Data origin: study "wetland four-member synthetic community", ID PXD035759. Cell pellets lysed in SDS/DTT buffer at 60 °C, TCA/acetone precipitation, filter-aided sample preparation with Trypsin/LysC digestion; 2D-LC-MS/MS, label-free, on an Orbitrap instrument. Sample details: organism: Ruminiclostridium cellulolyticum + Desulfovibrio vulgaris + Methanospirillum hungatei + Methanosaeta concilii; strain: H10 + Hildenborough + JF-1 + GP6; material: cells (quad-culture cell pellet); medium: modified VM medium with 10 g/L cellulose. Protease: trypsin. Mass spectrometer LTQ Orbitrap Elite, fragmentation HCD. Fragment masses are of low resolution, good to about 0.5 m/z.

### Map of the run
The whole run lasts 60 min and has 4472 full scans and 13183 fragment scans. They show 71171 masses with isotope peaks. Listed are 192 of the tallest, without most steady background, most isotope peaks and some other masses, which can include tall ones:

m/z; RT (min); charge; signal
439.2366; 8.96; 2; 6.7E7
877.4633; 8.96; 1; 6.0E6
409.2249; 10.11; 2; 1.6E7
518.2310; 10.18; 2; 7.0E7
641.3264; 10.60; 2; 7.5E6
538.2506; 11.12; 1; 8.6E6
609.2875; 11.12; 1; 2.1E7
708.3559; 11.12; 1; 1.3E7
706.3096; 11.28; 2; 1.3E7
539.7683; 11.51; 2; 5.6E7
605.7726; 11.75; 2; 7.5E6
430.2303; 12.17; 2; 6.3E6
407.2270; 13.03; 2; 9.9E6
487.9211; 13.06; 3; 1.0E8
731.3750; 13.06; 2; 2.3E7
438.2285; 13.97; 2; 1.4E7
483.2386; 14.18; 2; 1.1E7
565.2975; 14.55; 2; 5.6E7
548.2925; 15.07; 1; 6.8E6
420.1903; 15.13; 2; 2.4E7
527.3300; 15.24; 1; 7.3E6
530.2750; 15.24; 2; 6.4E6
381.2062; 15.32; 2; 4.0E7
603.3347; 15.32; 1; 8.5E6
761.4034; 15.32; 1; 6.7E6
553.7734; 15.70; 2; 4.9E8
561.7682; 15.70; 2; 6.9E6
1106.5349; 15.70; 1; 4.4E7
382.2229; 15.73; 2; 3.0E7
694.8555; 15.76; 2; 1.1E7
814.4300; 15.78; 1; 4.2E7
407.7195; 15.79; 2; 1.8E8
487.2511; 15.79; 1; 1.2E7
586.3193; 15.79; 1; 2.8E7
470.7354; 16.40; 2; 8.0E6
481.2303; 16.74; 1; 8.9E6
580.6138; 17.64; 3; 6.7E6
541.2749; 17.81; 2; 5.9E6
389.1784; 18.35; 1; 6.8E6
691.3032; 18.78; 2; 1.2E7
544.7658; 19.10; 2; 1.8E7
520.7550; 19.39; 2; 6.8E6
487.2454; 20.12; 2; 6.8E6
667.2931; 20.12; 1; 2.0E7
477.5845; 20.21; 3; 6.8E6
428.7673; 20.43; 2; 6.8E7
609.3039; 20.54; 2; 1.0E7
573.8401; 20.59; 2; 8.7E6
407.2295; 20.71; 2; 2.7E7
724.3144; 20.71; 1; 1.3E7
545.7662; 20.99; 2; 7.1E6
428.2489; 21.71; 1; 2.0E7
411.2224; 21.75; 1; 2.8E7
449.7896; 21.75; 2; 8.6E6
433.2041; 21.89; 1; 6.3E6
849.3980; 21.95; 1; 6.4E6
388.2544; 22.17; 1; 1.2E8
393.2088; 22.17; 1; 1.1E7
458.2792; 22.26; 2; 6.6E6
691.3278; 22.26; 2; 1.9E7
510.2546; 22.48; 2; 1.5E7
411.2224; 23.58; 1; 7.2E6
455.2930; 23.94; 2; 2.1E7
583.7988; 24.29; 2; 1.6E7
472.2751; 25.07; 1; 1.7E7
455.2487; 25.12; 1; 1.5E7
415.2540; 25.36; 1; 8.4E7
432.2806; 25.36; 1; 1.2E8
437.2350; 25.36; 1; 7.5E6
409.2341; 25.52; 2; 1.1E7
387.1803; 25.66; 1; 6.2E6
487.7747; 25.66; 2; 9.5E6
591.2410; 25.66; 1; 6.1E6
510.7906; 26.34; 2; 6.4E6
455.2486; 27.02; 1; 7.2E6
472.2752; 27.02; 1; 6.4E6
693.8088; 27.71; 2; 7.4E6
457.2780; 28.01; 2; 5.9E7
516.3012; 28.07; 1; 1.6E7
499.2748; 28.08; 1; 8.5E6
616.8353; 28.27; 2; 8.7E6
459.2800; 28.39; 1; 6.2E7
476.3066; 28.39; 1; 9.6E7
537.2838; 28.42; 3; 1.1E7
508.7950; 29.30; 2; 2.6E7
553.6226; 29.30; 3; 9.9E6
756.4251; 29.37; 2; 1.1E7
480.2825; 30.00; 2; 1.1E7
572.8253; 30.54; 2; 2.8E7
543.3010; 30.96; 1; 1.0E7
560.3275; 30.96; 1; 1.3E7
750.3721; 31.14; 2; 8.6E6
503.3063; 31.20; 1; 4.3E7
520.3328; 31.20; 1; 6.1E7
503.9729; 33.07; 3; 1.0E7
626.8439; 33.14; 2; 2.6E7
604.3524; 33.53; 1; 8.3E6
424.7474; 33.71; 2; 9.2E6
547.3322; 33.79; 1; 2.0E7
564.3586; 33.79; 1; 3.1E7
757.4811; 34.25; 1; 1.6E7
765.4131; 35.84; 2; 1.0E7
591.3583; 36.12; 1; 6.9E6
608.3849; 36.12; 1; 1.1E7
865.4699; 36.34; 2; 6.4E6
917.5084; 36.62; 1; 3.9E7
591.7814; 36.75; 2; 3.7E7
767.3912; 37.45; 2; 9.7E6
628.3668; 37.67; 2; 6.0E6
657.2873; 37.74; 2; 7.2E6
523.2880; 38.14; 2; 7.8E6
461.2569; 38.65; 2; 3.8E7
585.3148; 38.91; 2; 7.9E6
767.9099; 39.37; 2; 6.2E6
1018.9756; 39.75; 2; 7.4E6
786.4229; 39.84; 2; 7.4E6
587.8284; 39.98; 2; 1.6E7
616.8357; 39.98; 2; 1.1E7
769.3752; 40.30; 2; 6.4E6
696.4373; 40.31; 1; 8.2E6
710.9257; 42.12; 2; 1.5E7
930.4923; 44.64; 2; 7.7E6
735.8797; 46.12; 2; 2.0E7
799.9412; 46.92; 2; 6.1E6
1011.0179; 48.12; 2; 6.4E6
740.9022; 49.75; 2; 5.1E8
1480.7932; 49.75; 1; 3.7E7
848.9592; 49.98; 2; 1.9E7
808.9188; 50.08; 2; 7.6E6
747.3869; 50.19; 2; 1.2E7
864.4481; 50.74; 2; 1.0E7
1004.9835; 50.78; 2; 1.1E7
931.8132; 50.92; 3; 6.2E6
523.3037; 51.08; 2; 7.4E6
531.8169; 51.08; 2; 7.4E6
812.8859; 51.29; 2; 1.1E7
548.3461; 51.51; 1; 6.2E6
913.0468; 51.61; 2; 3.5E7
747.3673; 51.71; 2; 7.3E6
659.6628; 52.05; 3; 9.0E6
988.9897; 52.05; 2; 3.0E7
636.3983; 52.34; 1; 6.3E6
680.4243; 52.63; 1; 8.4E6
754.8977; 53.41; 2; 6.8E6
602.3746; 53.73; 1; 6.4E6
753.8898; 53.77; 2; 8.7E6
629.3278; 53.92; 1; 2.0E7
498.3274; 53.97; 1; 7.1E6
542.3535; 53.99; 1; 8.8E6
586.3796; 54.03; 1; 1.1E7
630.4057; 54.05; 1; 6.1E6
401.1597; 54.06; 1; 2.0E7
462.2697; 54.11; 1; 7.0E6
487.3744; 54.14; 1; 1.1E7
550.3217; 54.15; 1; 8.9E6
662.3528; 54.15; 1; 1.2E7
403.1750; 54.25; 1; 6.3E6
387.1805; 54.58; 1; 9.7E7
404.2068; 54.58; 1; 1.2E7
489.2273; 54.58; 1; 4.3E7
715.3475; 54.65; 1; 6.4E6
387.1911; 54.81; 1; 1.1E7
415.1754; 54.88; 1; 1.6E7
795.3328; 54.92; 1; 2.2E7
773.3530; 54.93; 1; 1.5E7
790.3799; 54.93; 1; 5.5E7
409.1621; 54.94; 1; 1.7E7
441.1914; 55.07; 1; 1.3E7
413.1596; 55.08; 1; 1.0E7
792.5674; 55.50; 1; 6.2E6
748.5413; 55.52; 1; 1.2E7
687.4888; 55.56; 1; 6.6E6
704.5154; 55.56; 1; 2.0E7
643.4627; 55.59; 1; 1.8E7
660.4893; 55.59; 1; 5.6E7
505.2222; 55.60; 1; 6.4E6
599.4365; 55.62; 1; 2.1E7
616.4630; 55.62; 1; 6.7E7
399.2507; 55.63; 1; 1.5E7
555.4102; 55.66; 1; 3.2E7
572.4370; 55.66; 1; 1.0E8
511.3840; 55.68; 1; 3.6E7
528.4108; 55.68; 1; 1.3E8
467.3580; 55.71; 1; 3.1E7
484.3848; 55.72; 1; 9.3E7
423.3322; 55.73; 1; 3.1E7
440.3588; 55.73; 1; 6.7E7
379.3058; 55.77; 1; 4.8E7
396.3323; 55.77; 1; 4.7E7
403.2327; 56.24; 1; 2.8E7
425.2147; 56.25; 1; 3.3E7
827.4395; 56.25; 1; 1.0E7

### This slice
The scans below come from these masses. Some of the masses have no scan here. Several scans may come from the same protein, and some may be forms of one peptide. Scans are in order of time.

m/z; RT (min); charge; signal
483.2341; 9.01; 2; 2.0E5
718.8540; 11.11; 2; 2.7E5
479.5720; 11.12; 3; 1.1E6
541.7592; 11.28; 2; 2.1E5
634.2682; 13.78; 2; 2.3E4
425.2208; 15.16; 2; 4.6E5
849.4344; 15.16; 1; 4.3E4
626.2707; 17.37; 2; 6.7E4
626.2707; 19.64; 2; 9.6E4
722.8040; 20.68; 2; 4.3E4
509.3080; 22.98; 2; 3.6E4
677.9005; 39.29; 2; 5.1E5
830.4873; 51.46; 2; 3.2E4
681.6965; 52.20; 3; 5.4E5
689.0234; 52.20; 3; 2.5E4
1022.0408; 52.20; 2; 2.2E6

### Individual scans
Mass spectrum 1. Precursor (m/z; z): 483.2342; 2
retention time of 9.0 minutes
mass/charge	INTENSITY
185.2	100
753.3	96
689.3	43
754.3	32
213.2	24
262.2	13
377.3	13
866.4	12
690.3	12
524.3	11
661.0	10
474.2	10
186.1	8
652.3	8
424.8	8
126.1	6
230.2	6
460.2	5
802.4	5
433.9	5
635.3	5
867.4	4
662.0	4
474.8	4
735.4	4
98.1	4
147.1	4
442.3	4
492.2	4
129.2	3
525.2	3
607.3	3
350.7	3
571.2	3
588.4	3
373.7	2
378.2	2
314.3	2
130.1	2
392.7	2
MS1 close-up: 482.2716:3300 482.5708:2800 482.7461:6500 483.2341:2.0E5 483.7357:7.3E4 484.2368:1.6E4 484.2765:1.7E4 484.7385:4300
Shortlist:
1. VITQM(ox)DDK	confident
Ion assignments: y1-H2O 129.2, y1 147.1, a2 185.2, b2 213.2, y2 262.2, b3 314.3, y3 or y6 2+ 377.3, y7 2+ 433.9, b4 442.3, p-H2O 2+ 474.2, y4 524.3, y4 isotope 525.2, b5-H2O 571.2, y5-NH3 635.3, y5 652.3, y6-H2O 735.4, y6 753.3, y6 isotope 754.3, b7-NH3 802.4, y7 866.4, y7 isotope 867.4

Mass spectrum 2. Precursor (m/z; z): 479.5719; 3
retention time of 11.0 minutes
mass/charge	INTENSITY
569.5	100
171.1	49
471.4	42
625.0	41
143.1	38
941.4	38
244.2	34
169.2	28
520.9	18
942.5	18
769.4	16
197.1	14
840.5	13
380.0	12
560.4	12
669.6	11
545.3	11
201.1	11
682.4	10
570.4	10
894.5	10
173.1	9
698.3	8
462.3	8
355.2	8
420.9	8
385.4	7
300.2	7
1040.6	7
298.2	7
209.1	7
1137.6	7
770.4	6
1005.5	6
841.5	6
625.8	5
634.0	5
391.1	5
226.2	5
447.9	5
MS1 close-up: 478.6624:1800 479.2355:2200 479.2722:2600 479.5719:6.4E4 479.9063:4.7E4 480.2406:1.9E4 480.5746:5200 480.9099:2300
Shortlist:
1. VAEPVTASHGDEPK	confident
Ion assignments: a2 143.1, b2 171.1, y2-H2O 226.2, y2 244.2, b3 300.2, y3-H2O 355.2, y11 3+ 380.0, y7 2+ 385.4, y8 2+ 420.9, y9-H2O 2+ 462.3, y9 2+ 471.4, y10 2+ 520.9, y5 545.3, y11-H2O 2+ 560.4, y11 2+ 569.5, y12-H2O 2+ 625.0, y12 2+ 634.0, y13 2+ 669.6, y6 682.4, y7 769.4, y7 isotope 770.4, y8 840.5, y8 isotope 841.5, y9 941.4, y9 isotope 942.5, y10 1040.6, y11 1137.6

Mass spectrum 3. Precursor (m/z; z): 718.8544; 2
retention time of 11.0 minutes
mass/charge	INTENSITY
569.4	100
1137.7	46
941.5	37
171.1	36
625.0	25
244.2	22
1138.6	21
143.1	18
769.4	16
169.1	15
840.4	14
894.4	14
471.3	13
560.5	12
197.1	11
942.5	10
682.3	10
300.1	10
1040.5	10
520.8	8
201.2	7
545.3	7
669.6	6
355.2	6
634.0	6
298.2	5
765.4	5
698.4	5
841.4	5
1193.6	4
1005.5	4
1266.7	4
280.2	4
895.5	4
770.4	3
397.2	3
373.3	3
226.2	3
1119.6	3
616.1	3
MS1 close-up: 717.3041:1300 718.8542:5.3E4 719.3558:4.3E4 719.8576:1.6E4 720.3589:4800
The same neutral mass as scan 2, at another charge and at about the same time. The peaks in common include scan 2's y8, y9, y10, y10 2+, y11, y11 2+, y12 2+ and y13 2+.
Shortlist:
1. VAEPVTASHGDEPK	confident
Ion assignments: a2 143.1, b2 171.1, y2-H2O 226.2, y2 244.2, b3 300.1, y3-H2O 355.2, y3 373.3, b4 397.2, y9 2+ or y4-NH3 471.3, y10 2+ 520.8, y5 545.3, y11-H2O 2+ 560.5, y11 2+ 569.4, y12-H2O 2+ 625.0, y12 2+ 634.0, y13 2+ 669.6, y6 682.3, y7 769.4, y7 isotope 770.4, y8 840.4, y8 isotope 841.4, y9 941.5, y9 isotope 942.5, y10 1040.5, y11-H2O 1119.6, y11 1137.7, y11 isotope 1138.6, b12 1193.6, y12 1266.7

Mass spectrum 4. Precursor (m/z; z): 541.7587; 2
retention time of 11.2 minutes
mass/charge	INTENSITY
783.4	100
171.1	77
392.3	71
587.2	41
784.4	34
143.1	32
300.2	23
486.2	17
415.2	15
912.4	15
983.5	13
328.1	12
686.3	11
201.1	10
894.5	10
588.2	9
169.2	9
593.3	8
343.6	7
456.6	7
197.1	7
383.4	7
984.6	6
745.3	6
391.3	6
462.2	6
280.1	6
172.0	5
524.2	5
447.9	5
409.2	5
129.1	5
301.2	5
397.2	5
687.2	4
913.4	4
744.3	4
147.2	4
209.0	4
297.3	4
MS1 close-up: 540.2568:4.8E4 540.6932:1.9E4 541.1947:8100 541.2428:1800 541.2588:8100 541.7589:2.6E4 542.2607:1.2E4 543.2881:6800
Against scan 2, this peptide measures about 354.19 Da lighter. Shared peaks include scan 2's b2 and b3. Moved by the same mass: that scan's y6 to 328.1 (y3 here), y7 to 415.2 (y4 here), y8 to 486.2 (y5 here), y9 to 587.2 (y6 here), y10 to 686.3 (y7 here).
Shortlist:
1. VAEPVTASHGD	confident
Ion assignments: a2 143.1, b2 171.1, b3 300.2, y3 328.1, y7 2+ 343.6, y8 2+ 392.3, b4 397.2, y4 415.2, y5 486.2, y6 587.2, y6 isotope 588.2, y7 686.3, y7 isotope 687.2, y8 783.4, y8 isotope 784.4, y9-H2O 894.5, y9 912.4, y9 isotope 913.4, y10 983.5, y10 isotope 984.6

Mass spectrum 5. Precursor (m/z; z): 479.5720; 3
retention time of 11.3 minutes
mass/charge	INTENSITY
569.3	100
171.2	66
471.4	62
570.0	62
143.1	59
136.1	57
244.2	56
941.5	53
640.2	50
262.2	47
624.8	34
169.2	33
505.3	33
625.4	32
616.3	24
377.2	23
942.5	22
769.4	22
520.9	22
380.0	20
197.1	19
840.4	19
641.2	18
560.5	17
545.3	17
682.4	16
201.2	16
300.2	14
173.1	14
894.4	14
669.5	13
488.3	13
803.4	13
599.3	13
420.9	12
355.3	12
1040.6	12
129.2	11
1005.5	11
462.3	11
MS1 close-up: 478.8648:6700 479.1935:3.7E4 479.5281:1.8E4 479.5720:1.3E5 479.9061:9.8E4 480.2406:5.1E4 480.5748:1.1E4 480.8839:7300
The same neutral mass as scan 3, in a different charge state and at about the same time. Recurring here: that scan's y6, y7, y8, y9, y10, y10 2+, y11 2+ and y13 2+.
Shortlist:
1. VAEPVTASHGDEPK	confident
Ion assignments: y1-H2O 129.2, a2 143.1, b2 171.2, y2 244.2, b3 300.2, y3-H2O 355.3, y11 3+ 380.0, y8 2+ 420.9, y9-H2O 2+ 462.3, y9 2+ 471.4, y4 488.3, y10 2+ 520.9, y5 545.3, y11-H2O 2+ 560.5, y11 2+ 569.3, y13 2+ 669.5, y6 682.4, y7 769.4, y8 840.4, y9 941.5, y9 isotope 942.5, y10 1040.6

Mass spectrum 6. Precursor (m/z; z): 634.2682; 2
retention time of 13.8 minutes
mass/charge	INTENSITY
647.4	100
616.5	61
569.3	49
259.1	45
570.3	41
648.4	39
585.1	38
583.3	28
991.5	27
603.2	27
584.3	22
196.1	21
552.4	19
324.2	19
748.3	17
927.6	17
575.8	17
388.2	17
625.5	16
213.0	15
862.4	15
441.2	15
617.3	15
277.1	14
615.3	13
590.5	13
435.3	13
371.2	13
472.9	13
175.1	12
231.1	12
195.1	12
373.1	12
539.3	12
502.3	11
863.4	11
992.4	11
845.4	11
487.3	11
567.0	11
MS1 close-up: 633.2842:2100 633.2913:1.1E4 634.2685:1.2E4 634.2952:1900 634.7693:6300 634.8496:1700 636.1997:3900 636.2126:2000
Shortlist:
1. EM(ox)ENTPDLM(ox)R	confident
Ion assignments: y1 175.1, b2-H2O 259.1, b2 277.1, y5 2+ 324.2, b3-H2O 388.2, y3 435.3, b4-H2O 502.3, b5-H2O 603.2, p-H2O 2+ 625.5, y5 647.4, y5 isotope 648.4, y6 748.3, y7-NH3 845.4, y7 862.4, y8 991.5, y8 isotope 992.4

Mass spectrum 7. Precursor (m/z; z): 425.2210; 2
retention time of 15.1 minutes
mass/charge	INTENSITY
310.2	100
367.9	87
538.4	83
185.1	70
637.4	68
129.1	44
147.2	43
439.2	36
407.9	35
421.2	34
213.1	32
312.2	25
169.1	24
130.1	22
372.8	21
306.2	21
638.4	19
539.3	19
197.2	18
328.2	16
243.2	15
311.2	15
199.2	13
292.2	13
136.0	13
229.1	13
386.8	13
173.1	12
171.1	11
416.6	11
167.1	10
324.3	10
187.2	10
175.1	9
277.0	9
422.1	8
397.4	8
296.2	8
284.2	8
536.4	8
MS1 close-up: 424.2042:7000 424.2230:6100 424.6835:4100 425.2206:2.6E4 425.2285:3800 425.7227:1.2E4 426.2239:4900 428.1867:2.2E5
Shortlist:
1. DPVVEYK	confident
Ion assignments: y1-H2O 129.1, Y immonium 136.0, y1 147.2, a2 185.1, b2 213.1, a3 284.2, y2-H2O 292.2, y2 310.2, b3 312.2, y6 2+ 367.9, y3 439.2, y4 538.4, y4 isotope 539.3, y5 637.4, y5 isotope 638.4

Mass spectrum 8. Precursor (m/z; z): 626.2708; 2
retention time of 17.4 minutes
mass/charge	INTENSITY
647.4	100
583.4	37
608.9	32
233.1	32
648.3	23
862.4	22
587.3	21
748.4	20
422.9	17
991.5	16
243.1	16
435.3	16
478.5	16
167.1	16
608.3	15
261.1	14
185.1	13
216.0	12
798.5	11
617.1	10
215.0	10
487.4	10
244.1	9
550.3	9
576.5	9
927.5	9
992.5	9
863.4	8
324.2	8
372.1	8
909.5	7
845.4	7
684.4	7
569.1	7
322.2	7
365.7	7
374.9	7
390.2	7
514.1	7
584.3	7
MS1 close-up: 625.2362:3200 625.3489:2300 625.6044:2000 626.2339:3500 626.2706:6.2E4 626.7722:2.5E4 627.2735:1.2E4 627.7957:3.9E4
Relative to scan 6, this peptide measures about 15.99 Da lighter. Shared peaks include that scan's y3, y5, y5 2+, y6, y7 and y8. Moved by the same mass: scan 6's b2 to 261.1.
Shortlist:
1. EMENTPDLM(ox)R	confident
Ion assignments: a2 233.1, b2-H2O 243.1, b2 261.1, y2 322.2, y5 2+ 324.2, y6-H2O 2+ 365.7, b3-H2O 372.1, y6 2+ 374.9, b3 390.2, y7-H2O 2+ 422.9, y3 435.3, y8-H2O 2+ 487.4, y4 550.3, b5-H2O 587.3, p-H2O 2+ 617.1, y5 647.4, y5 isotope 648.3, b6-H2O 684.4, y6 748.4, y7-NH3 845.4, y7 862.4, y7 isotope 863.4, y8 991.5, y8 isotope 992.5

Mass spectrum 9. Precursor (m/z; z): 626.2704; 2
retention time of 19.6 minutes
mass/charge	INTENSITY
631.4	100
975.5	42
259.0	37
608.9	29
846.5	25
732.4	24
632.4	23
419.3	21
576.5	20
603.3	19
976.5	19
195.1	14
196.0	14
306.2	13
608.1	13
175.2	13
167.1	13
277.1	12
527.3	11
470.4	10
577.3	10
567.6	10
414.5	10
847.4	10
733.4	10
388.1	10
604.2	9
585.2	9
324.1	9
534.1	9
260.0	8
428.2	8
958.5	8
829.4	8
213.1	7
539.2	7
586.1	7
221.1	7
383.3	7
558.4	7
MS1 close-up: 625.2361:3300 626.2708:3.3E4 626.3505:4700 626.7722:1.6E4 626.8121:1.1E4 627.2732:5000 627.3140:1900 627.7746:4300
Against scan 6, this peptide measures about 16.00 Da lighter. Recurring here: scan 6's b2 and y1. Moved by the same mass: that scan's y3 to 419.3, y5 to 631.4, y6 to 732.4, y7 to 846.5, y8 to 975.5.
Shortlist:
1. EM(ox)ENTPDLMR	confident
Ion assignments: y1 175.2, b2-H2O 259.0, b2 277.1, y2 306.2, b3-H2O 388.1, y3 419.3, b5-H2O 603.3, y5 631.4, y5 isotope 632.4, y6 732.4, y6 isotope 733.4, y7-NH3 829.4, y7 846.5, y7 isotope 847.4, y8-NH3 958.5, y8 975.5, y8 isotope 976.5

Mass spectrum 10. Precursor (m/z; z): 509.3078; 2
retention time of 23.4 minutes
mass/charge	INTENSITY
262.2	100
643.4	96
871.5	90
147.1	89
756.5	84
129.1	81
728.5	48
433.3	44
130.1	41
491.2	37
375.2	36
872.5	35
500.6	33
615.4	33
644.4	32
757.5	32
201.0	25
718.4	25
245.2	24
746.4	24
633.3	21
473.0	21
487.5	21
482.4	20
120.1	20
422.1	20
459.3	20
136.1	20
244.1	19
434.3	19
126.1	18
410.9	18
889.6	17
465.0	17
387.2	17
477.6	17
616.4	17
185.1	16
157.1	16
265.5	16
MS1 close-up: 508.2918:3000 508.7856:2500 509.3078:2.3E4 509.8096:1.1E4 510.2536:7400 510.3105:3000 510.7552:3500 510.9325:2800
Shortlist:
1. RIYPIIDK	confident
Ion assignments: a1 129.1, Y immonium 136.1, y1 147.1, y2-H2O 244.1, y2 262.2, y3 375.2, b3 433.3, p-H2O 2+ 500.6, b5 643.4, b5 isotope 644.4, b6 756.5, b6 isotope 757.5, b7 871.5, b7 isotope 872.5

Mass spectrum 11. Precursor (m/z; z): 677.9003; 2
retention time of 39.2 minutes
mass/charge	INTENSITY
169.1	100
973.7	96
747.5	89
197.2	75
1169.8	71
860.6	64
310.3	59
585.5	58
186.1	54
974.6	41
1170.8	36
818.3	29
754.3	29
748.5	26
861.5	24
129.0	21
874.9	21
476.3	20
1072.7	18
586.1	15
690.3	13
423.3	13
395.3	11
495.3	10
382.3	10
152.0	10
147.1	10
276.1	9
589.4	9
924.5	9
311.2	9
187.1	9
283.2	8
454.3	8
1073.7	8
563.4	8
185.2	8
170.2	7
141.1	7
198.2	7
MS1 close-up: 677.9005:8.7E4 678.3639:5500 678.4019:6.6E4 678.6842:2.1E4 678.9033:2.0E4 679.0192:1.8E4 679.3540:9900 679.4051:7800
Shortlist:
1. GQPVLIGTISIEK	confident
Ion assignments: y1-H2O 129.0, y1 147.1, b2-NH3 169.1, b2 186.1, y2 276.1, b3 283.2, b4 382.3, y4 476.3, b5 495.3, y11 2+ 585.5, y5 589.4, y6 690.3, y7 747.5, y8 860.6, y9 973.7, y9 isotope 974.6, y10 1072.7, y10 isotope 1073.7, y11 1169.8, y11 isotope 1170.8

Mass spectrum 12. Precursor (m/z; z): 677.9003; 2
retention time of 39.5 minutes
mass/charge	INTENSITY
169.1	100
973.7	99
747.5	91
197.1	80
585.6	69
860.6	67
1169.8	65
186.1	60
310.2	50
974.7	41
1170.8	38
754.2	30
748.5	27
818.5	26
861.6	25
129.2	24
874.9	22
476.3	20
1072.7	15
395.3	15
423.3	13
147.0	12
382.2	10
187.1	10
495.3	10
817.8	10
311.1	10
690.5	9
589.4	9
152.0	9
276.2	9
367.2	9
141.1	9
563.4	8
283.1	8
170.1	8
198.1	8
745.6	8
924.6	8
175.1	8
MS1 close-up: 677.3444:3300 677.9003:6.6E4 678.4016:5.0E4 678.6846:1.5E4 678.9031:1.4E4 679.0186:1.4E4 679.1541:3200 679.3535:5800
The same precursor as scan 11 and at about the same time. Shared peaks include scan 11's y5, y6, y7, y8, y9, y10, y11 and y11 2+.
Shortlist:
1. GQPVLIGTISIEK	confident
Ion assignments: y1-H2O 129.2, y1 147.0, b2-NH3 169.1, b2 186.1, y2 276.2, b3 283.1, b4 382.2, y4 476.3, b5 495.3, y11 2+ 585.6, y5 589.4, y6 690.5, y7 747.5, y8 860.6, y9 973.7, y9 isotope 974.7, y10 1072.7, y11 1169.8, y11 isotope 1170.8

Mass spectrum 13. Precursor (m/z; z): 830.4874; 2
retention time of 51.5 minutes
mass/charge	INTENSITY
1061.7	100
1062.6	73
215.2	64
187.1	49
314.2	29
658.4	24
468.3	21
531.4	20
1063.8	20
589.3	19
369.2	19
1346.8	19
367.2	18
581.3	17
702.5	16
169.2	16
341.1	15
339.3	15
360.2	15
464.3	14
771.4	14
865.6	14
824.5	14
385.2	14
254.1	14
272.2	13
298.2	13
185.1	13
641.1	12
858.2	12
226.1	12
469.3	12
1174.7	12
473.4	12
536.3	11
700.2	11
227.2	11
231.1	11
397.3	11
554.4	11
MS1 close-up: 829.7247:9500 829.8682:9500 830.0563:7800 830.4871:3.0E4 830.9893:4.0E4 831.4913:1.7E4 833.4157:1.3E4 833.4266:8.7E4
Shortlist:
1. TLVATLPVYLNALSGK	confident
Ion assignments: a2 187.1, b2 215.2, b3 314.2, b4-H2O 367.2, b4 385.2, b5-H2O 468.3, y10 2+ 531.4, b6-H2O 581.3, y6 589.3, y7 702.5, y8 865.6, y10 1061.7, y10 isotope 1062.6, y11 1174.7, y13 1346.8

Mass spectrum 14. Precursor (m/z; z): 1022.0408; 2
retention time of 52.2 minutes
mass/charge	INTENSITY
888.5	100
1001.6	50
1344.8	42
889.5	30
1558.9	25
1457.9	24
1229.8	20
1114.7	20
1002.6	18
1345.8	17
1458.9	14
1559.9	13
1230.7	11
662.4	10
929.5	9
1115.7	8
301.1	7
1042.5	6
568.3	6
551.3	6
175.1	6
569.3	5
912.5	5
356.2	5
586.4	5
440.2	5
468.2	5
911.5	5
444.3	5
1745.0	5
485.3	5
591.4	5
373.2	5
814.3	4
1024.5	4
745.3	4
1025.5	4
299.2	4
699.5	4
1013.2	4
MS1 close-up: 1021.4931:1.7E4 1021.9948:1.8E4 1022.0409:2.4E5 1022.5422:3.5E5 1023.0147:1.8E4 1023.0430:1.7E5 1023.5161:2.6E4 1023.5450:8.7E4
Shortlist:
1. LANGETLDDILPEAFAVVR	confident
Ion assignments: y1 175.1, b3 299.2, b4 356.2, y3 373.2, y4 444.3, b5-NH3 468.2, b5 485.3, b6-H2O 568.3, b6 586.4, y5 591.4, y6 662.4, b7 699.5, b8 814.3, y8 888.5, y8 isotope 889.5, b9-H2O 911.5, b9-NH3 912.5, b9 929.5, y9 1001.6, y9 isotope 1002.6, p-H2O 2+ 1013.2, b10-H2O 1024.5, b10 1042.5, y10 1114.7, y10 isotope 1115.7, y11 1229.8, y11 isotope 1230.7, y12 1344.8, y12 isotope 1345.8, y13 1457.9, y13 isotope 1458.9, y14 1558.9, y14 isotope 1559.9, y16 1745.0

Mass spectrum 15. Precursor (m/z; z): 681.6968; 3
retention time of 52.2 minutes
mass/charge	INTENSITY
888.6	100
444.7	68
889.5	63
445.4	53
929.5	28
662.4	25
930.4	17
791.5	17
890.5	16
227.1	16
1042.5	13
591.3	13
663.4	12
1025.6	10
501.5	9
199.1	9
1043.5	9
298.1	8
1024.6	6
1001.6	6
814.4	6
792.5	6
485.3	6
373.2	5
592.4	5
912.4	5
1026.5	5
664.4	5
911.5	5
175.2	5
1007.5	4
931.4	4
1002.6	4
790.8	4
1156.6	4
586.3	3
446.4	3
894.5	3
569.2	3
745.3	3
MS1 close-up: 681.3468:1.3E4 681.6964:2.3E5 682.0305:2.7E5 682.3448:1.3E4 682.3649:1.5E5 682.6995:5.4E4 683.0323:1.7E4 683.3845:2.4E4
The same neutral mass as scan 14, at another charge and at about the same time. The peaks in common include that scan's b9, b10, y1, y3, y5, y6, y8 and y9.
Shortlist:
1. LANGETLDDILPEAFAVVR	confident
Ion assignments: y1 175.2, y3 373.2, y8 2+ 444.7, b5 485.3, y9 2+ 501.5, b6 586.3, y5 591.3, y5 isotope 592.4, y6 662.4, y6 isotope 663.4, y7 791.5, y7 isotope 792.5, b8 814.4, y8 888.6, y8 isotope 889.5, b9-H2O 911.5, b9-NH3 912.4, b9 929.5, b9 isotope 930.4, y9 1001.6, y9 isotope 1002.6, b10-H2O 1024.6, b10 1042.5, b10 isotope 1043.5

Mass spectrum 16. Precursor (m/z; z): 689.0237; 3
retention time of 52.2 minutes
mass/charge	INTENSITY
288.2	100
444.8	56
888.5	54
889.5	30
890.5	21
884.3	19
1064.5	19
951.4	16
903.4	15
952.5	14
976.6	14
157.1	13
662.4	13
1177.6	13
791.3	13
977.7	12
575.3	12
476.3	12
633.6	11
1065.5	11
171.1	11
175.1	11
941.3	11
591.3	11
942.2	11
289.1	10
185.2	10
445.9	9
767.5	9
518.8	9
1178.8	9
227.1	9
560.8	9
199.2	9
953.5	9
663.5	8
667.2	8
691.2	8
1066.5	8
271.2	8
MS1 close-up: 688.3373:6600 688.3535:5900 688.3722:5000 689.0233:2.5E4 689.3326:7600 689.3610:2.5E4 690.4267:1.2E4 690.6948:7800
Against scan 15, this peptide measures about 21.98 Da heavier. The peaks in common include that scan's y1, y5, y6, y8 and y8 2+. Shifted by that mass: that scan's b9 to 951.4, b10 to 1064.5.
Shortlist:
1. LANGETLDDILPEAFAVVR plus a sodium ion in place of a proton (+21.982 Da), site not determined	fairly confident
Ion assignments: y1-H2O or a2 157.1, y1 175.1, b2 185.2, a3 271.2, y8 2+ 444.8, b9 2+ 476.3, y5 591.3, y6 662.4, y14 2+ or y7 791.3, y16 2+ 884.3, y8 888.5, y8 isotope 889.5, y17 2+ 941.3, b9 951.4, y18 2+ 976.6, b10 1064.5, b10 isotope 1065.5, b11 1177.6, b11 isotope 1178.8

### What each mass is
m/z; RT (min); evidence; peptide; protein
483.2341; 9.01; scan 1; VITQM(ox)DDK; secA
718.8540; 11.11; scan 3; VAEPVTASHGDEPK; secA
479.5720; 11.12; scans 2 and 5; VAEPVTASHGDEPK; secA
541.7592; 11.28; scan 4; VAEPVTASHGD; secA
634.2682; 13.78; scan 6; EM(ox)ENTPDLM(ox)R; secA
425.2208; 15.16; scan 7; DPVVEYK; secA
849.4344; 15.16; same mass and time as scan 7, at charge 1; DPVVEYK; secA
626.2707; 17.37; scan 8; EMENTPDLM(ox)R; secA
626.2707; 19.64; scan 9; EM(ox)ENTPDLMR; secA
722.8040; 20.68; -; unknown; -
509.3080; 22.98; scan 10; RIYPIIDK; secA
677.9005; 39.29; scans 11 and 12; GQPVLIGTISIEK; secA
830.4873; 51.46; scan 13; TLVATLPVYLNALSGK; secA
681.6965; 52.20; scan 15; LANGETLDDILPEAFAVVR; secA
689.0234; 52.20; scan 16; LANGETLDDILPEAFAVVR plus a sodium ion in place of a proton (+21.982 Da), site not determined; secA
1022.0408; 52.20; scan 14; LANGETLDDILPEAFAVVR; secA

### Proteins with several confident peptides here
- Scans 1, 2, 3, 4, 5, 6, 7, 8, 9, 10, 11, 12, 13, 14, 15 and 16: 9 peptides of Protein translocase subunit SecA (secA, B8I1Y5). These scans cover residues 20-27, 54-72, 109-124, 250-257, 447-459, 777-786, 824-830 and 868-881 of its 912 residues.